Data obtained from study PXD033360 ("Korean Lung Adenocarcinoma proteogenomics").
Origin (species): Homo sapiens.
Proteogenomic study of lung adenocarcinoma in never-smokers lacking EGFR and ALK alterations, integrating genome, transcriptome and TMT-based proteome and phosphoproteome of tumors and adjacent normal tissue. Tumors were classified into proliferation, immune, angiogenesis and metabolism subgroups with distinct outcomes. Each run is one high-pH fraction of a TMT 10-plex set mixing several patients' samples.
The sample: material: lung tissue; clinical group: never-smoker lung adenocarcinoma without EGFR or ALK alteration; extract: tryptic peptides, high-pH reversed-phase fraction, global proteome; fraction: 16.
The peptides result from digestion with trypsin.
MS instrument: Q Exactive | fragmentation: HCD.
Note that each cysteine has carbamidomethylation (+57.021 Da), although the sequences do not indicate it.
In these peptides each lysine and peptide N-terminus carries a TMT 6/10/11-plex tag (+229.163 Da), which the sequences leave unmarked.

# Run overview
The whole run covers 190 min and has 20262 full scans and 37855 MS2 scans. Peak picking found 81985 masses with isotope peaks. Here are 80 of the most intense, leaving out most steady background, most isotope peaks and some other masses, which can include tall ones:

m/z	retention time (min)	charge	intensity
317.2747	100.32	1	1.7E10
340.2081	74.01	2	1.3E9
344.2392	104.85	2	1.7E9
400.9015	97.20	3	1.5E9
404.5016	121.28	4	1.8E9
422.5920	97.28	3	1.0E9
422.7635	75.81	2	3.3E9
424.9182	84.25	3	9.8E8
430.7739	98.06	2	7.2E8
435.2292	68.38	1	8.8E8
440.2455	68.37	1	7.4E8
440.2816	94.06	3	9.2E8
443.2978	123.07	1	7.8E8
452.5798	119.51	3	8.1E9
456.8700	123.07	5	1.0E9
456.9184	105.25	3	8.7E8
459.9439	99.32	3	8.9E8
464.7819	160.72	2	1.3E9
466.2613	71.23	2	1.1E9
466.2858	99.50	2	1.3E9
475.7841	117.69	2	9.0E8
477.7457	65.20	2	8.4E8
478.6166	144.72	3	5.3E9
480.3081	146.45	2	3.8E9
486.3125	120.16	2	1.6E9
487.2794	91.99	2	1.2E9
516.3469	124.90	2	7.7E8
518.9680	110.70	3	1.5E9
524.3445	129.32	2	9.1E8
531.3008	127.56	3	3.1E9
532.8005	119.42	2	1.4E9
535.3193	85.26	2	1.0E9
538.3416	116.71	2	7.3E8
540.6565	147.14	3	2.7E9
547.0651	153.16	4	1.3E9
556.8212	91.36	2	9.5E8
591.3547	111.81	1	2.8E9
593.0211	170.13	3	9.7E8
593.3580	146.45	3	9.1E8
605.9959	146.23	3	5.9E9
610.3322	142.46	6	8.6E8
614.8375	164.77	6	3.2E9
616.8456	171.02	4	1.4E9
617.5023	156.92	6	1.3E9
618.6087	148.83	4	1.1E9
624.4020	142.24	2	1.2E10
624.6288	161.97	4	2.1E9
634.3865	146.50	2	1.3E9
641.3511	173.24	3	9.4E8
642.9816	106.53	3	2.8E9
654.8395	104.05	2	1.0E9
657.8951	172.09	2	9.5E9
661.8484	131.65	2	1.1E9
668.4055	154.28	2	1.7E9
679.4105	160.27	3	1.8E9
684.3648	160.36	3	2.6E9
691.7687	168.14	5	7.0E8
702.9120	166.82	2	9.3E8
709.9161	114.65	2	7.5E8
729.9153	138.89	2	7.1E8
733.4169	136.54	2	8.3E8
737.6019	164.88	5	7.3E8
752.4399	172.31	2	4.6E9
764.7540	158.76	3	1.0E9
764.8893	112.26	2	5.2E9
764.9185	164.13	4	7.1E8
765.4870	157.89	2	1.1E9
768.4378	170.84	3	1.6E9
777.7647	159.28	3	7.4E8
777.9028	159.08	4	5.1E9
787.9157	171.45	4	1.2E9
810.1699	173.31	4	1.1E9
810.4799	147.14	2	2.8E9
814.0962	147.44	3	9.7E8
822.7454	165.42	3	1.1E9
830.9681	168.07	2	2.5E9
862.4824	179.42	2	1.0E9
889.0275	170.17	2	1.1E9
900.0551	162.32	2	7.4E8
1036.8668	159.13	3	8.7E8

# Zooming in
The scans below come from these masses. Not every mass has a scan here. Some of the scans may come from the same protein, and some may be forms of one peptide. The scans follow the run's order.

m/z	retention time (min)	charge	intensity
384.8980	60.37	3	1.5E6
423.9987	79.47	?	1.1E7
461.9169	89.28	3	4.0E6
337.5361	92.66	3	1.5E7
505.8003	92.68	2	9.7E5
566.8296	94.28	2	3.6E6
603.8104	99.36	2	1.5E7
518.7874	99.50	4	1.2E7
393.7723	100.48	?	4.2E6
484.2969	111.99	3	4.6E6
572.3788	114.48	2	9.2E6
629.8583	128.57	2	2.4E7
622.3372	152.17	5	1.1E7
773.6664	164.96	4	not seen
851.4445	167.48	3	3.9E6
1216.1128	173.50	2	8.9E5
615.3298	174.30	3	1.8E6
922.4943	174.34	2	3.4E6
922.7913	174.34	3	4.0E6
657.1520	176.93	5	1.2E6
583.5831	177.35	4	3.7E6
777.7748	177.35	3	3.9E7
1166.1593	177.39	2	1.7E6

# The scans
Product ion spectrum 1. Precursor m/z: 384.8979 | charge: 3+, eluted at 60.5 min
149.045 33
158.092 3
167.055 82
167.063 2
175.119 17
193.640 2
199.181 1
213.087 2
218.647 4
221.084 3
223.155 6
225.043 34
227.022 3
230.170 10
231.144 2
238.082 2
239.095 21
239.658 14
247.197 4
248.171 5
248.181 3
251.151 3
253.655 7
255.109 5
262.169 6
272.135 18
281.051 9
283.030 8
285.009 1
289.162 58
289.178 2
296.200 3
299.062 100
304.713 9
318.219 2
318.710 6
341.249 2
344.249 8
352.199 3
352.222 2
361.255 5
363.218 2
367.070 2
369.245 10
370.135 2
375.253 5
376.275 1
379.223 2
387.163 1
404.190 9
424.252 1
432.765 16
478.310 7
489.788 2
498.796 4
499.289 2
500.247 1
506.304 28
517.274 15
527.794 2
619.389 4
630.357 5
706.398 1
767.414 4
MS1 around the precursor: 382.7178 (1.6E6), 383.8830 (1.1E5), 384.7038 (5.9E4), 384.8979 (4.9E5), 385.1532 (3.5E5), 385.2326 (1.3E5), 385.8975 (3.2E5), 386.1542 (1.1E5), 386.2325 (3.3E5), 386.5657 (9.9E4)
ID: RHIIDNR
Match probability: 0.99
Protein: Septin-2 (SEPTIN2, Q15019)
Assigned peaks: {"175.119": "y1", "289.162": "y2", "404.190": "y3", "517.274": "y4", "630.357": "y5", "767.414": "y6", "193.640": "b1++", "262.169": "b2++", "318.710": "b3++", "375.253": "b4++", "432.765": "b5++", "489.788": "b6++", "158.092": "y1-NH3", "272.135": "y2-NH3", "387.163": "y3-NH3", "500.247": "y4-NH3", "506.304": "b2-NH3", "253.655": "b2-NH3++", "619.389": "b3-NH3", "424.252": "b5-NH3++", "379.223": "parent-NH3+++", "230.170": "cleaved tag"}

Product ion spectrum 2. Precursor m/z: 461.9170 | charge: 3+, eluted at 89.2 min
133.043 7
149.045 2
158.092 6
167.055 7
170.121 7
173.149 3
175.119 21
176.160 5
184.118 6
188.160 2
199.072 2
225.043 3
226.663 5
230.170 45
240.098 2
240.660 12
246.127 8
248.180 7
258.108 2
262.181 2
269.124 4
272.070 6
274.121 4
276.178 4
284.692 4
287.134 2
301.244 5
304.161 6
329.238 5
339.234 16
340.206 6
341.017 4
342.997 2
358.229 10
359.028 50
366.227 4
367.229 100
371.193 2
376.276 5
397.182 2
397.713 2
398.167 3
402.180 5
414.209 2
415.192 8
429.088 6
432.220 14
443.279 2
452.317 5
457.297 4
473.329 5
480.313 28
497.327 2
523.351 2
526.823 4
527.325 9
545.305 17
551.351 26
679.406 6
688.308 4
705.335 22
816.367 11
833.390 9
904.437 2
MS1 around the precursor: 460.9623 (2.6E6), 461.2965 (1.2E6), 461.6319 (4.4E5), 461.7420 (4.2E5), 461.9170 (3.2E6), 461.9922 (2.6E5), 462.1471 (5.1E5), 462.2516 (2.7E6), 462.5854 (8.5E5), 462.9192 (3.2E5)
ID: HLAQCLQER
Match probability: 0.99
Protein: GH3 domain-containing protein (GHDC, Q8N2G8)
Assigned peaks: {"175.119": "y1", "304.161": "y2", "432.220": "y3", "545.305": "y4", "705.335": "y5", "833.390": "y6", "904.437": "y7", "367.229": "b1", "184.118": "b1++", "480.313": "b2", "240.660": "b2++", "551.351": "b3", "276.178": "b3++", "679.406": "b4", "340.206": "b4++", "158.092": "y1-NH3", "287.134": "y2-NH3", "414.209": "y3-H2O", "415.192": "y3-NH3", "688.308": "y5-NH3", "816.367": "y6-NH3", "339.234": "a1", "452.317": "a2", "523.351": "a3", "240.098": "internal QE-H2O", "246.127": "internal CL-CO", "258.108": "internal QE", "274.121": "internal CL", "371.193": "internal LQE", "402.180": "internal QCL", "133.043": "C(cam) immonium", "230.170": "cleaved tag"}

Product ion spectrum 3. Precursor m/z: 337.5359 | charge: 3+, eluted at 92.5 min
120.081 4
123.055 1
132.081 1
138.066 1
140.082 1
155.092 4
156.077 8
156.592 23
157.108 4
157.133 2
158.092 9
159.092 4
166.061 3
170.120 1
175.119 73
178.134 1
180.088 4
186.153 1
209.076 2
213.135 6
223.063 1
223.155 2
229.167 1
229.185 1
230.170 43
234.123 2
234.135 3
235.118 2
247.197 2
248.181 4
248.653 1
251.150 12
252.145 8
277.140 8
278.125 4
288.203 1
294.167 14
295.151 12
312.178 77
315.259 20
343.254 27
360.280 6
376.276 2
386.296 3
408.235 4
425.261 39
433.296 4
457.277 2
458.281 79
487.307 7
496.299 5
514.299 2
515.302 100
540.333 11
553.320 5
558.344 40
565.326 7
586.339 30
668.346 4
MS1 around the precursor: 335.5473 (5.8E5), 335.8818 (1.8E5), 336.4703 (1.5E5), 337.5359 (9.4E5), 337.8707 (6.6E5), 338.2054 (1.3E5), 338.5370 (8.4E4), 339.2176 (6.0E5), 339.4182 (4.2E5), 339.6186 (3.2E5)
ID: IDGALHR
Match probability: 0.99
Protein: tRNA methyltransferase 10 homolog C (TRMT10C, Q7L0Y3)
Assigned peaks: {"175.119": "y1", "312.178": "y2", "156.592": "y2++", "425.261": "y3", "213.135": "y3++", "496.299": "y4", "248.653": "y4++", "553.320": "y5", "668.346": "y6", "343.254": "b1", "458.281": "b2", "515.302": "b3", "586.339": "b4", "157.108": "y1-H2O", "158.092": "y1-NH3", "294.167": "y2-H2O", "295.151": "y2-NH3", "408.235": "y3-NH3", "315.259": "a1", "487.307": "a3", "558.344": "a4", "223.155": "internal LH-CO", "251.150": "internal LH", "230.170": "cleaved tag"}

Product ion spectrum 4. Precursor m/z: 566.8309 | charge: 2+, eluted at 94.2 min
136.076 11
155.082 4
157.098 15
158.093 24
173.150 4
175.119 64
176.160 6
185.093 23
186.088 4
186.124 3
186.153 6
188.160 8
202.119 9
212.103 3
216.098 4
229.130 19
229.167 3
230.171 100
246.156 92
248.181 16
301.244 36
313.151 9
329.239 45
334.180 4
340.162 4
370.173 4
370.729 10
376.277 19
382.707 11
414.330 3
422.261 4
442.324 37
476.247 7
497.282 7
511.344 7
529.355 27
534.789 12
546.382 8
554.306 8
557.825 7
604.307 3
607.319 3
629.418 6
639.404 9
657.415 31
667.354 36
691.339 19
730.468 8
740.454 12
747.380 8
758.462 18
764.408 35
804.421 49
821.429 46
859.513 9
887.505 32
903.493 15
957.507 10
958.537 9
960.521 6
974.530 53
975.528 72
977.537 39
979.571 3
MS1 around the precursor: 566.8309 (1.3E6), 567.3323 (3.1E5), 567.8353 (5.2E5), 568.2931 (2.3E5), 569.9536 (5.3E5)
ID: VLSQTEAR
Match probability: 0.99
Protein: Proteasome subunit beta type-4 (PSMB4, P28070)
Assigned peaks: {"175.119": "y1", "246.156": "y2", "476.247": "y4", "604.307": "y5", "691.339": "y6", "804.421": "y7", "329.239": "b1", "442.324": "b2", "529.355": "b3", "657.415": "b4", "758.462": "b5", "887.505": "b6", "958.537": "b7", "158.093": "y1-NH3", "229.130": "y2-NH3", "511.344": "b3-H2O", "639.404": "b4-H2O", "740.454": "b5-H2O", "301.244": "a1", "414.330": "a2", "629.418": "a4", "730.468": "a5", "859.513": "a6", "557.825": "parent-H2O++", "216.098": "internal SQ", "230.171": "cleaved tag"}

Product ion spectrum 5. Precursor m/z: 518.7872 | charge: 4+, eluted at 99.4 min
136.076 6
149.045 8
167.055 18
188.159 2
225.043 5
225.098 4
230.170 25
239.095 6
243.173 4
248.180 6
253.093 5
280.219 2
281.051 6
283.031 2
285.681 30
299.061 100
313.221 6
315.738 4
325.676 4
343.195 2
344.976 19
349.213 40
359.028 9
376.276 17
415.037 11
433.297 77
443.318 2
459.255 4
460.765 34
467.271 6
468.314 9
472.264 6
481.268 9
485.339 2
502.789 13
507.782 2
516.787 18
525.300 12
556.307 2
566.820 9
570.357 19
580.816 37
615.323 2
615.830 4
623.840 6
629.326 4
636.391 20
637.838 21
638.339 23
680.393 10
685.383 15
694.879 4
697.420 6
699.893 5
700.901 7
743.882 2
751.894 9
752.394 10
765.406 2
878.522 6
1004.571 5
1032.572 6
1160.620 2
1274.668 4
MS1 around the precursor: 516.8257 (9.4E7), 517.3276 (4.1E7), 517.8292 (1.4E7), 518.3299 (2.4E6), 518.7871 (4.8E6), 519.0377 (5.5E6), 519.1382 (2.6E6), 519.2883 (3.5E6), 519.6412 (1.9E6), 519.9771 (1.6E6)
ID: VRPDYTAQNLDHGK
Match probability: 0.99
Protein: Small ribosomal subunit protein mS34 (MRPS34, P82930)
Assigned peaks: {"376.276": "y1", "433.297": "y2", "570.357": "y3", "285.681": "y3++", "685.383": "y4", "343.195": "y4++", "556.307": "y8++", "485.339": "b2", "243.173": "b2++", "697.420": "b4", "349.213": "b4++", "481.268": "b6++", "1032.572": "b7", "516.787": "b7++", "1160.620": "b8", "580.816": "b8++", "1274.668": "b9", "637.838": "b9++", "751.894": "b11++", "468.314": "b2-NH3", "680.393": "b4-NH3", "472.264": "b6-H2O++", "507.782": "b7-H2O++", "629.326": "b9-NH3++", "1004.571": "a7", "225.098": "internal DH-CO", "253.093": "internal DH", "136.076": "Y immonium", "230.170": "cleaved tag", "638.339": "b9++ 13C", "752.394": "b11++ 13C"}

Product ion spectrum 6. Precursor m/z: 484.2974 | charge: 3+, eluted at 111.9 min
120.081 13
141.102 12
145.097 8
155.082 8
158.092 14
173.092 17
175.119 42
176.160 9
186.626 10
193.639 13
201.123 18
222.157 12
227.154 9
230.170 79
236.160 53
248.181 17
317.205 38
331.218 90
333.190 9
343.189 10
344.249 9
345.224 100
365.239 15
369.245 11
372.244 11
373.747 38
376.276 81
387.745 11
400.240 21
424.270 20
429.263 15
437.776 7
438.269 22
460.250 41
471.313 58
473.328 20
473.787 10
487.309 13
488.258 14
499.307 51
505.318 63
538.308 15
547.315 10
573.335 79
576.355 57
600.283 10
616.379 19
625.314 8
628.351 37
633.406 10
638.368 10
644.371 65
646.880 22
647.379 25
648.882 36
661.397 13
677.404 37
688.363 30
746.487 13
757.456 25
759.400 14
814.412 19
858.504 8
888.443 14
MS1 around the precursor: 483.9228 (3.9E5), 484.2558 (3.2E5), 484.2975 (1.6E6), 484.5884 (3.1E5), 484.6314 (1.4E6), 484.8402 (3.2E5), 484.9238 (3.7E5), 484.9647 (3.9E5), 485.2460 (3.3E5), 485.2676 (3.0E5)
ID: RFGALTAEK
Match probability: 0.99
Protein: Acyl-protein thioesterase 2 (LYPLA2, O95372)
Assigned peaks: {"376.276": "y1", "505.318": "y2", "576.355": "y3", "677.404": "y4", "193.639": "b1++", "661.397": "b4", "387.745": "b5++", "438.269": "b6++", "473.787": "b7++", "538.308": "b8++", "487.309": "y2-H2O", "573.335": "b3-NH3", "644.371": "b4-NH3", "757.456": "b5-NH3", "858.504": "b6-NH3", "429.263": "b6-H2O++", "633.406": "a4", "120.081": "F immonium", "230.170": "cleaved tag"}

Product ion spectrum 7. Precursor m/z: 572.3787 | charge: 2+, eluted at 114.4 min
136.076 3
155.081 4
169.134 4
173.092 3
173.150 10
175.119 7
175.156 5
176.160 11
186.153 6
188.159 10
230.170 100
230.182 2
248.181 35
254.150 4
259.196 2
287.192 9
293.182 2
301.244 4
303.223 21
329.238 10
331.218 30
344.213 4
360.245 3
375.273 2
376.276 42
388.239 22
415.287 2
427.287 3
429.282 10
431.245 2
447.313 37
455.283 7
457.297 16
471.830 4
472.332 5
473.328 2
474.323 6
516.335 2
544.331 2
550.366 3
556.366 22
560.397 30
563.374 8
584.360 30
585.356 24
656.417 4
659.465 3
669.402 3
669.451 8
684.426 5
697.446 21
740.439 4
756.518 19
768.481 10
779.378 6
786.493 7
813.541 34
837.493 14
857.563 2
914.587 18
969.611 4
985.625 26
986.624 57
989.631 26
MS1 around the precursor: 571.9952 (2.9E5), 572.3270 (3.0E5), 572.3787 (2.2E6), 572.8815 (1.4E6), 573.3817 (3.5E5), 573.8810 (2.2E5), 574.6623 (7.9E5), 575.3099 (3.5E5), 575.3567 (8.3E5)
ID: TGPVLAK
Match probability: 0.99
Protein: Bridging integrator 3 (BIN3, Q9NQY0)
Assigned peaks: {"376.276": "y1", "447.313": "y2", "560.397": "y3", "659.465": "y4", "756.518": "y5", "813.541": "y6", "331.218": "b1", "388.239": "b2", "584.360": "b4", "697.446": "b5", "768.481": "b6", "303.223": "a1", "360.245": "a2", "457.297": "a3", "556.366": "a4", "669.451": "a5", "563.374": "parent-H2O++", "254.150": "internal GPV", "230.170": "cleaved tag"}

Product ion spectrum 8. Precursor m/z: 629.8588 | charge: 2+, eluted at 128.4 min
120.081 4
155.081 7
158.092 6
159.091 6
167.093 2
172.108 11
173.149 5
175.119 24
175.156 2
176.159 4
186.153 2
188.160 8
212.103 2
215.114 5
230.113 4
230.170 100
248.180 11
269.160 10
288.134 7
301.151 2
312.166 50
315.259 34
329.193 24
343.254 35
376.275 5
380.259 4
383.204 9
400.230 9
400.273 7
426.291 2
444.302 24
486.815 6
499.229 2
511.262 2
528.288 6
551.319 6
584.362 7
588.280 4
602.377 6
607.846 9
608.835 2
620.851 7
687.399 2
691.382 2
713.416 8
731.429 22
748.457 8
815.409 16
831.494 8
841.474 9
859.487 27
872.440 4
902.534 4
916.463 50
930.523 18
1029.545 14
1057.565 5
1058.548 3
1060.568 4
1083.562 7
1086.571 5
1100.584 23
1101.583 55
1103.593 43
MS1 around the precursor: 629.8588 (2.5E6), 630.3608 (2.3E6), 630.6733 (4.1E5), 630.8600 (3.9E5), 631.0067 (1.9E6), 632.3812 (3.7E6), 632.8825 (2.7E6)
ID: ITWTQAPGR
Match probability: 0.99
Protein: Collagen alpha-1(XII) chain (COL12A1, Q99715)
Assigned peaks: {"175.119": "y1", "329.193": "y3", "400.230": "y4", "528.288": "y5", "815.409": "y7", "916.463": "y8", "343.254": "b1", "444.302": "b2", "731.429": "b4", "859.487": "b5", "930.523": "b6", "158.092": "y1-NH3", "215.114": "y2-NH3", "312.166": "y3-NH3", "383.204": "y4-NH3", "511.262": "y5-NH3", "426.291": "b2-H2O", "713.416": "b4-H2O", "841.474": "b5-H2O", "315.259": "a1", "831.494": "a5", "902.534": "a6", "620.851": "parent-H2O++", "155.081": "internal PG", "212.103": "internal TQ-H2O", "230.113": "internal TQ", "288.134": "internal TW", "301.151": "internal TQA", "159.091": "W immonium", "230.170": "cleaved tag"}

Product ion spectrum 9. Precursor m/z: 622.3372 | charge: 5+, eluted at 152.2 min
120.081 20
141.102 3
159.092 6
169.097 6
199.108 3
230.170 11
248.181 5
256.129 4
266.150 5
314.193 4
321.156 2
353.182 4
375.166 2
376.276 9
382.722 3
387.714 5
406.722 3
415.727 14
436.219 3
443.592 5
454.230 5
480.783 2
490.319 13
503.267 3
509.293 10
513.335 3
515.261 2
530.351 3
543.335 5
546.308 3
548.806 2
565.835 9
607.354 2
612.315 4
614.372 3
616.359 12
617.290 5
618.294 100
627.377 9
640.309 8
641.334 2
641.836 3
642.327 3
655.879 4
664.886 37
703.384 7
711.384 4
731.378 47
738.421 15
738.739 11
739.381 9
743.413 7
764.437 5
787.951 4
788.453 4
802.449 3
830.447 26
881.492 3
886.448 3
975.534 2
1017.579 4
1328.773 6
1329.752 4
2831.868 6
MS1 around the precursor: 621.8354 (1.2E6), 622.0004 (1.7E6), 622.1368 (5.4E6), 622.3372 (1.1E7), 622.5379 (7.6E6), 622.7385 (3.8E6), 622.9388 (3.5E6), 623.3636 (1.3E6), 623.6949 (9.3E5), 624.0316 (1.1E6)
ID: ADSDIVPPASTWVFPTLGIM[+15.9949]HHNK
Match probability: 0.75
Could also be: ADSDIVPPASTWVFP[+15.9949]TLGIMHHNK (prob. 0.05)
Protein: Elongation factor 1-gamma (EEF1G, P26641), if the peptide is right
Assigned peaks, assuming the first: {"376.276": "y1", "490.319": "y2", "627.377": "y3", "314.193": "y3++", "764.437": "y4", "382.722": "y4++", "503.267": "b3", "618.294": "b4", "731.378": "b5", "830.447": "b6", "1017.579": "y7-CH4SO", "1328.773": "y10-CH4SO", "703.384": "a5", "802.449": "a6", "141.102": "internal PA-CO", "169.097": "internal PA", "199.108": "internal PT", "256.129": "internal PAS", "266.150": "internal PPA", "353.182": "internal PPAS", "375.166": "internal STW", "454.230": "internal PPAST", "640.309": "internal PPASTW", "642.327": "internal PASTWV", "120.081": "F immonium", "159.092": "W immonium", "230.170": "cleaved tag"}

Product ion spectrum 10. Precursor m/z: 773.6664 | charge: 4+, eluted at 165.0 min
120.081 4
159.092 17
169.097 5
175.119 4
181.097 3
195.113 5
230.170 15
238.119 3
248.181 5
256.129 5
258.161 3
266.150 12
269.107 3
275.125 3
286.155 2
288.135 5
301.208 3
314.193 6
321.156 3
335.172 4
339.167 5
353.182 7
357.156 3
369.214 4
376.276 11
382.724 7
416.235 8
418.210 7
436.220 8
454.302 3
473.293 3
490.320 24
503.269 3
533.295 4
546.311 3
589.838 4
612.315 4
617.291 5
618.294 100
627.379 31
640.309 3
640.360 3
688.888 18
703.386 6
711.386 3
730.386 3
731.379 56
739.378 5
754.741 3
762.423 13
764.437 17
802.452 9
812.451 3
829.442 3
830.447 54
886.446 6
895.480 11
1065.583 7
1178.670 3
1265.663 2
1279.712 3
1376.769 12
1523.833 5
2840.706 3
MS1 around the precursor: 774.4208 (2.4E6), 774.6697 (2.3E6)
ID: ADSDIVPPASTWVFPTLGIMHHNK
Match probability: 0.99
Protein: Elongation factor 1-gamma (EEF1G, P26641)
Assigned peaks: {"376.276": "y1", "490.320": "y2", "627.379": "y3", "314.193": "y3++", "764.437": "y4", "382.724": "y4++", "895.480": "y5", "1065.583": "y7", "533.295": "y7++", "1178.670": "y8", "589.838": "y8++", "1279.712": "y9", "640.360": "y9++", "1376.769": "y10", "688.888": "y10++", "1523.833": "y11", "762.423": "y11++", "754.741": "y18+++", "301.208": "b1", "416.235": "b2", "503.269": "b3", "618.294": "b4", "731.379": "b5", "830.447": "b6", "473.293": "y2-NH3", "1265.663": "b11-H2O", "703.386": "a5", "802.452": "a6", "169.097": "internal PA", "195.113": "internal PP", "238.119": "internal PAS-H2O", "256.129": "internal PAS", "258.161": "internal WV-CO", "266.150": "internal PPA", "269.107": "internal MH", "275.125": "internal HH", "286.155": "internal WV", "288.135": "internal TW", "353.182": "internal PPAS", "369.214": "internal PTLG", "640.309": "internal PPASTW", "120.081": "F immonium", "159.092": "W immonium", "230.170": "cleaved tag"}

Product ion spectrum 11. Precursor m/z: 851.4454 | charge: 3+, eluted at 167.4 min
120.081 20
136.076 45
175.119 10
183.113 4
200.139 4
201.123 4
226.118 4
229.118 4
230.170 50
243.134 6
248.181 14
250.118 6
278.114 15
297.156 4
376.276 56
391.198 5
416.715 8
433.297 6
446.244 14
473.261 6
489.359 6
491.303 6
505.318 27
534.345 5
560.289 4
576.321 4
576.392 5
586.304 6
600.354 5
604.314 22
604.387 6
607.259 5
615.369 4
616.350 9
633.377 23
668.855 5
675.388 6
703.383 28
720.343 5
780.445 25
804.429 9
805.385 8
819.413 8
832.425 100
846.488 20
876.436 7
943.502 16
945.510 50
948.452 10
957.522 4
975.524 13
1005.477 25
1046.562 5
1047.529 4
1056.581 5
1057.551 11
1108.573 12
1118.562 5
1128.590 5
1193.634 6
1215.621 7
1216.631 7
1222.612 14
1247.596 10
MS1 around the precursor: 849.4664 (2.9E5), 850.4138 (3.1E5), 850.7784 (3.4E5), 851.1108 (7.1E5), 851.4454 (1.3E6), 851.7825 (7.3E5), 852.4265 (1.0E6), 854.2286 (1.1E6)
ID: VTT[+27.9949]MDAELEFAIQPNTTGK
Match probability: 0.40
Could also be: VT[+27.9949]TMDAELEFAIQPNTTGK (prob. 0.40)
Protein: Ezrin (EZR, P15311) (or a close relative)
Assigned peaks, assuming the first: {"376.276": "y1", "433.297": "y2", "534.345": "y3", "846.488": "y6", "876.436": "b6", "1005.477": "b7", "1118.562": "b8", "1247.596": "b9", "957.522": "y7-NH3", "120.081": "F immonium", "230.170": "cleaved tag"}

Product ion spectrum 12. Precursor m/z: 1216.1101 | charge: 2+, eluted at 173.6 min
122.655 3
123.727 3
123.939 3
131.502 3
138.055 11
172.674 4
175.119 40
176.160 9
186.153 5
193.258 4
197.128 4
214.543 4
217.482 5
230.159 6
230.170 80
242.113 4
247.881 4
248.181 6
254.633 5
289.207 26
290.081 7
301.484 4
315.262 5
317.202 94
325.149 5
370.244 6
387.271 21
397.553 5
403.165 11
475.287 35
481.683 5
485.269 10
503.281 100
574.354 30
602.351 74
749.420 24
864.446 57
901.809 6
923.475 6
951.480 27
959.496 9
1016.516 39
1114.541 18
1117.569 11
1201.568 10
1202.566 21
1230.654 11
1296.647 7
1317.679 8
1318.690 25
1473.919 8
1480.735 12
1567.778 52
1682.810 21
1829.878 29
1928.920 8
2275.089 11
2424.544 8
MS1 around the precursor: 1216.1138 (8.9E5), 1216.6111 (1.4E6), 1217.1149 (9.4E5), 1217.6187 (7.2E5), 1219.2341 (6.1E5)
ID: SWVFDSYSLTGPSVCELVR
Match probability: 0.99
Protein: Glutamine amidotransferase-like class 1 domain-containing protein 1 (GATD1, Q8NB37)
Assigned peaks: {"175.119": "y1", "387.271": "y3", "959.496": "y8", "1016.516": "y9", "1117.569": "y10", "1230.654": "y11", "1317.679": "y12", "1480.735": "y13", "1567.778": "y14", "1682.810": "y15", "1829.878": "y16", "317.202": "b1", "503.281": "b2", "602.351": "b3", "749.420": "b4", "864.446": "b5", "951.480": "b6", "1114.541": "b7", "1201.568": "b8", "370.244": "y3-NH3", "485.269": "b2-H2O", "1296.647": "b9-H2O", "289.207": "a1", "475.287": "a2", "574.354": "a3", "242.113": "internal GPS", "290.081": "internal CE", "403.165": "internal CEL", "230.170": "cleaved tag"}

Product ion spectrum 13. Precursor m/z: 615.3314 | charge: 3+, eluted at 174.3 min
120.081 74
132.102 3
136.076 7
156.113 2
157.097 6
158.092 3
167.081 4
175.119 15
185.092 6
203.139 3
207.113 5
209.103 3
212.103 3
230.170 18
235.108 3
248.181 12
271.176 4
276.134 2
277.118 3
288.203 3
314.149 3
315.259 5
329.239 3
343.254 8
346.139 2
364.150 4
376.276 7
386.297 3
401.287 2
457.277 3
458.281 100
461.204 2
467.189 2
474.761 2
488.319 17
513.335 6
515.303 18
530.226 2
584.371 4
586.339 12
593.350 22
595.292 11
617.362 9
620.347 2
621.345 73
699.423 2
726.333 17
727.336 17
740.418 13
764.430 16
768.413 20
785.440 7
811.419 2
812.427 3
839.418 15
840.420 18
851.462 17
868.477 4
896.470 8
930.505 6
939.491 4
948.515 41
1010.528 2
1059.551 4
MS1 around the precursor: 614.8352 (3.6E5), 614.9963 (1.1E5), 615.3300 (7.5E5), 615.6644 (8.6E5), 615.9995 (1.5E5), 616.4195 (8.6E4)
ID: LDYFQPSFESLIR
Match probability: 0.99
Protein: Bridging integrator 3 (BIN3, Q9NQY0)
Assigned peaks: {"175.119": "y1", "288.203": "y2", "401.287": "y3", "488.319": "y4", "617.362": "y5", "764.430": "y6", "851.462": "y7", "948.515": "y8", "474.761": "y8++", "343.254": "b1", "458.281": "b2", "621.345": "b3", "768.413": "b4", "896.470": "b5", "158.092": "y1-NH3", "271.176": "y2-NH3", "930.505": "y8-H2O", "1059.551": "y9-NH3", "315.259": "a1", "593.350": "a3", "740.418": "a4", "868.477": "a5", "157.097": "internal PS-CO", "167.081": "internal PS-H2O", "185.092": "internal PS", "207.113": "internal SF-CO", "235.108": "internal SF", "276.134": "internal FQ", "277.118": "internal FE", "346.139": "internal SFE-H2O", "364.150": "internal SFE", "461.204": "internal PSFE", "120.081": "F immonium", "136.076": "Y immonium", "230.170": "cleaved tag"}

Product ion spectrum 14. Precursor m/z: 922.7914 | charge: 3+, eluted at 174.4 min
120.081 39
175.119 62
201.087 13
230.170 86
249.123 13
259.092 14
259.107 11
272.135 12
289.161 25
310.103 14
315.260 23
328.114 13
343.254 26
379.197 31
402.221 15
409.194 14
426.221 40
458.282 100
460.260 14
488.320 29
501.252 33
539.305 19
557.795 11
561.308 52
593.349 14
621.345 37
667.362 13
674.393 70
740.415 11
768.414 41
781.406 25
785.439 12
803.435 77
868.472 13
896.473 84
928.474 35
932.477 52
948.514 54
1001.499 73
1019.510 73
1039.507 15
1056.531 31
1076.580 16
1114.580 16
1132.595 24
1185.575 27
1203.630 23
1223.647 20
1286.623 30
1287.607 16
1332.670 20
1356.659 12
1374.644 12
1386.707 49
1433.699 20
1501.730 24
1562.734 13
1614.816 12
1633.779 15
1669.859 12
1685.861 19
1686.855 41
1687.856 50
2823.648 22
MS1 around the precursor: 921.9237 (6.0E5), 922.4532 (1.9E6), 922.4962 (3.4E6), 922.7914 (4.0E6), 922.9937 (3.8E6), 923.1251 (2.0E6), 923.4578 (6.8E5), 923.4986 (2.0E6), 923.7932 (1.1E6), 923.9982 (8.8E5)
ID: TETIEESLAEFTEQFNQLHNR isolated at M+1
Match probability: 0.99
Protein: Cyclin-dependent kinase 18 (CDK18, Q07002)
Assigned peaks: {"175.119": "y1", "289.161": "y2", "426.221": "y3", "539.305": "y4", "667.362": "y5", "781.406": "y6", "928.474": "y7", "1056.531": "y8", "1185.575": "y9", "1286.623": "y10", "1433.699": "y11", "1562.734": "y12", "1633.779": "y13", "460.260": "b2", "561.308": "b3", "674.393": "b4", "803.435": "b5", "932.477": "b6", "1019.510": "b7", "1132.595": "b8", "1203.630": "b9", "1332.670": "b10", "272.135": "y2-NH3", "409.194": "y3-NH3", "1039.507": "y8-NH3", "1001.499": "b7-H2O", "1114.580": "b8-H2O", "1287.607": "b20-NH3++", "201.087": "internal AE", "249.123": "internal FT", "259.092": "internal EE", "120.081": "F immonium", "230.170": "cleaved tag"}

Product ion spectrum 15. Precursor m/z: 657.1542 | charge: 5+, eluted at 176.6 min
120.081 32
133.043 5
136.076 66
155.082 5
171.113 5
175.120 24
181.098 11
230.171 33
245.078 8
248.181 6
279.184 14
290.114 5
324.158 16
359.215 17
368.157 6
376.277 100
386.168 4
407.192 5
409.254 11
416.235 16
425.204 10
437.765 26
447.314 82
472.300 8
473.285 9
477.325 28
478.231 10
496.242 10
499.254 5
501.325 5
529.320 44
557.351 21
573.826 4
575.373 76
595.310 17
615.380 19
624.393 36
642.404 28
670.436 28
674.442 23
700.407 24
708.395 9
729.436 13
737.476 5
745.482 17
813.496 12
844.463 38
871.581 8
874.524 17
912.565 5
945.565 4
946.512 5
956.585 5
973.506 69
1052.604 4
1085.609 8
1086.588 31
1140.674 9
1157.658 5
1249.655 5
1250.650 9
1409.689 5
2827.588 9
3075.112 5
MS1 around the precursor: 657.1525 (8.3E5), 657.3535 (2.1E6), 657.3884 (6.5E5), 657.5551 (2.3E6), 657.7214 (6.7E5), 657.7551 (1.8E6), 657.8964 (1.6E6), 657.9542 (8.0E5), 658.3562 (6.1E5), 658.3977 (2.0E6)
ID: EGILSDEIYCPPETAVLLGSYAVQAK
Match probability: 0.99
Protein: Ezrin (EZR, P15311)
Assigned peaks: {"376.277": "y1", "447.314": "y2", "575.373": "y3", "674.442": "y4", "745.482": "y5", "1052.604": "y8", "359.215": "b1", "416.235": "b2", "529.320": "b3", "642.404": "b4", "729.436": "b5", "844.463": "b6", "973.506": "b7", "1086.588": "b8", "1249.655": "b9", "1409.689": "b10", "624.393": "b4-H2O", "501.325": "a3", "171.113": "internal GI", "245.078": "internal DE", "324.158": "internal PPE", "425.204": "internal PPET", "496.242": "internal PPETA", "595.310": "internal PPETAV", "133.043": "C(cam) immonium", "136.076": "Y immonium", "230.171": "cleaved tag"}
Looks chimeric with: EIIDLVLDR [z=2] - y1 175.120, b2 472.300, y5 615.380, b4 700.407, b5 813.496, b6 912.565, y8 956.585, b8 1140.674

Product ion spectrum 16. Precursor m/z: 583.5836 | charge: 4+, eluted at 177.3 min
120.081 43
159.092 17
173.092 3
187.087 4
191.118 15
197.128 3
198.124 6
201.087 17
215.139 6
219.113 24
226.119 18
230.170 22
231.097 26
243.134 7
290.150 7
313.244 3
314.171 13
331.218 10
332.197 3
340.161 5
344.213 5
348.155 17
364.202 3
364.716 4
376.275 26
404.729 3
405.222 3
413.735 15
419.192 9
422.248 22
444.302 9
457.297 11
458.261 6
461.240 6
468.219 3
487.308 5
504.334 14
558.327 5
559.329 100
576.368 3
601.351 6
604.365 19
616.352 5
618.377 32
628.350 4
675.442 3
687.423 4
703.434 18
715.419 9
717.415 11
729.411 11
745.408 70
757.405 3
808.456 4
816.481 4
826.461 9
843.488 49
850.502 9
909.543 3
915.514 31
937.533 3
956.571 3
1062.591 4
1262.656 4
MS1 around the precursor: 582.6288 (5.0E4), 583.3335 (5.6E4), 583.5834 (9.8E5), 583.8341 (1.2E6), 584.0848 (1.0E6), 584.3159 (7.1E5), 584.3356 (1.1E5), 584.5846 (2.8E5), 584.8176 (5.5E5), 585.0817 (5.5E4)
ID: TIDWVAFAEIIPQNQK
Match probability: 0.99
Protein: ATP synthase peripheral stalk subunit d, mitochondrial (ATP5PD, O75947)
Assigned peaks: {"376.275": "y1", "504.334": "y2", "618.377": "y3", "843.488": "y5", "422.248": "y5++", "956.571": "y6", "331.218": "b1", "444.302": "b2", "559.329": "b3", "745.408": "b4", "915.514": "b6", "1062.591": "b7", "1262.656": "b9", "487.308": "y2-NH3", "601.351": "y3-NH3", "729.411": "y4-NH3", "413.735": "y5-NH3++", "826.461": "b5-H2O", "717.415": "a4", "173.092": "internal AE-CO", "191.118": "internal AF-CO", "198.124": "internal PQ-CO", "201.087": "internal AE", "215.139": "internal EI-CO", "219.113": "internal AF", "226.119": "internal PQ", "243.134": "internal EI", "290.150": "internal AFA", "314.171": "internal AEI", "340.161": "internal PQN", "348.155": "internal FAE", "419.192": "internal AFAE", "461.240": "internal FAEI", "468.219": "internal PQNQ", "120.081": "F immonium", "159.092": "W immonium", "230.170": "cleaved tag"}

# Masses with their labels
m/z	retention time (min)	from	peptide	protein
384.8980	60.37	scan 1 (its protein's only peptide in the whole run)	RHIIDNR	SEPTIN2 (rests on one peptide)
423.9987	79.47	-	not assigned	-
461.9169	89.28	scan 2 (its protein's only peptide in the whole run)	HLAQCLQER	GHDC (rests on one peptide)
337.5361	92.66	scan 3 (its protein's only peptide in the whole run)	IDGALHR	TRMT10C (rests on one peptide)
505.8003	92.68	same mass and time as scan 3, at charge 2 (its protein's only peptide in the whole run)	IDGALHR	TRMT10C (rests on one peptide)
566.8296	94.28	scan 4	VLSQTEAR	PSMB4
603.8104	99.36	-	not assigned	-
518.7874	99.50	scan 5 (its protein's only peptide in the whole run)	VRPDYTAQNLDHGK	MRPS34 (rests on one peptide)
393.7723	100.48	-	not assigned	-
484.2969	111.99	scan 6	RFGALTAEK	LYPLA2
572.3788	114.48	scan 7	TGPVLAK	BIN3
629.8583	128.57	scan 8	ITWTQAPGR	COL12A1
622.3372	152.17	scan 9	ADSDIVPPASTWVFPTLGIM[+15.9949]HHNK (uncertain)	EEF1G, if the peptide is right
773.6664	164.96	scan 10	ADSDIVPPASTWVFPTLGIMHHNK	EEF1G
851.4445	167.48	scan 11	VTT[+27.9949]MDAELEFAIQPNTTGK (site uncertain)	EZR (or a close relative)
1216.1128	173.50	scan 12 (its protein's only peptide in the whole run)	SWVFDSYSLTGPSVCELVR	GATD1 (rests on one peptide)
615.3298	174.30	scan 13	LDYFQPSFESLIR	BIN3
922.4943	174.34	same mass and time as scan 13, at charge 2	LDYFQPSFESLIR	BIN3
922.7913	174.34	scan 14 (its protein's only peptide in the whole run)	TETIEESLAEFTEQFNQLHNR isolated at M+1	CDK18 (rests on one peptide)
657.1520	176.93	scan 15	EGILSDEIYCPPETAVLLGSYAVQAK	EZR
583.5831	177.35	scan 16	TIDWVAFAEIIPQNQK	ATP5PD
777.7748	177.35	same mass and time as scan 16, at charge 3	TIDWVAFAEIIPQNQK	ATP5PD
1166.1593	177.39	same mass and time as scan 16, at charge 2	TIDWVAFAEIIPQNQK	ATP5PD

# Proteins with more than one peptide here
- Scans 7 and 13: 2 peptides of Bridging integrator 3 (BIN3, Q9NQY0). These scans cover residues 151-157 and 191-203 of its 253 residues.
- Scans 11 and 15: 2 peptides of Ezrin (EZR, P15311). These scans cover residues 9-27 and 108-133 of its 586 residues. 1 of the peptides could also come from a close relative.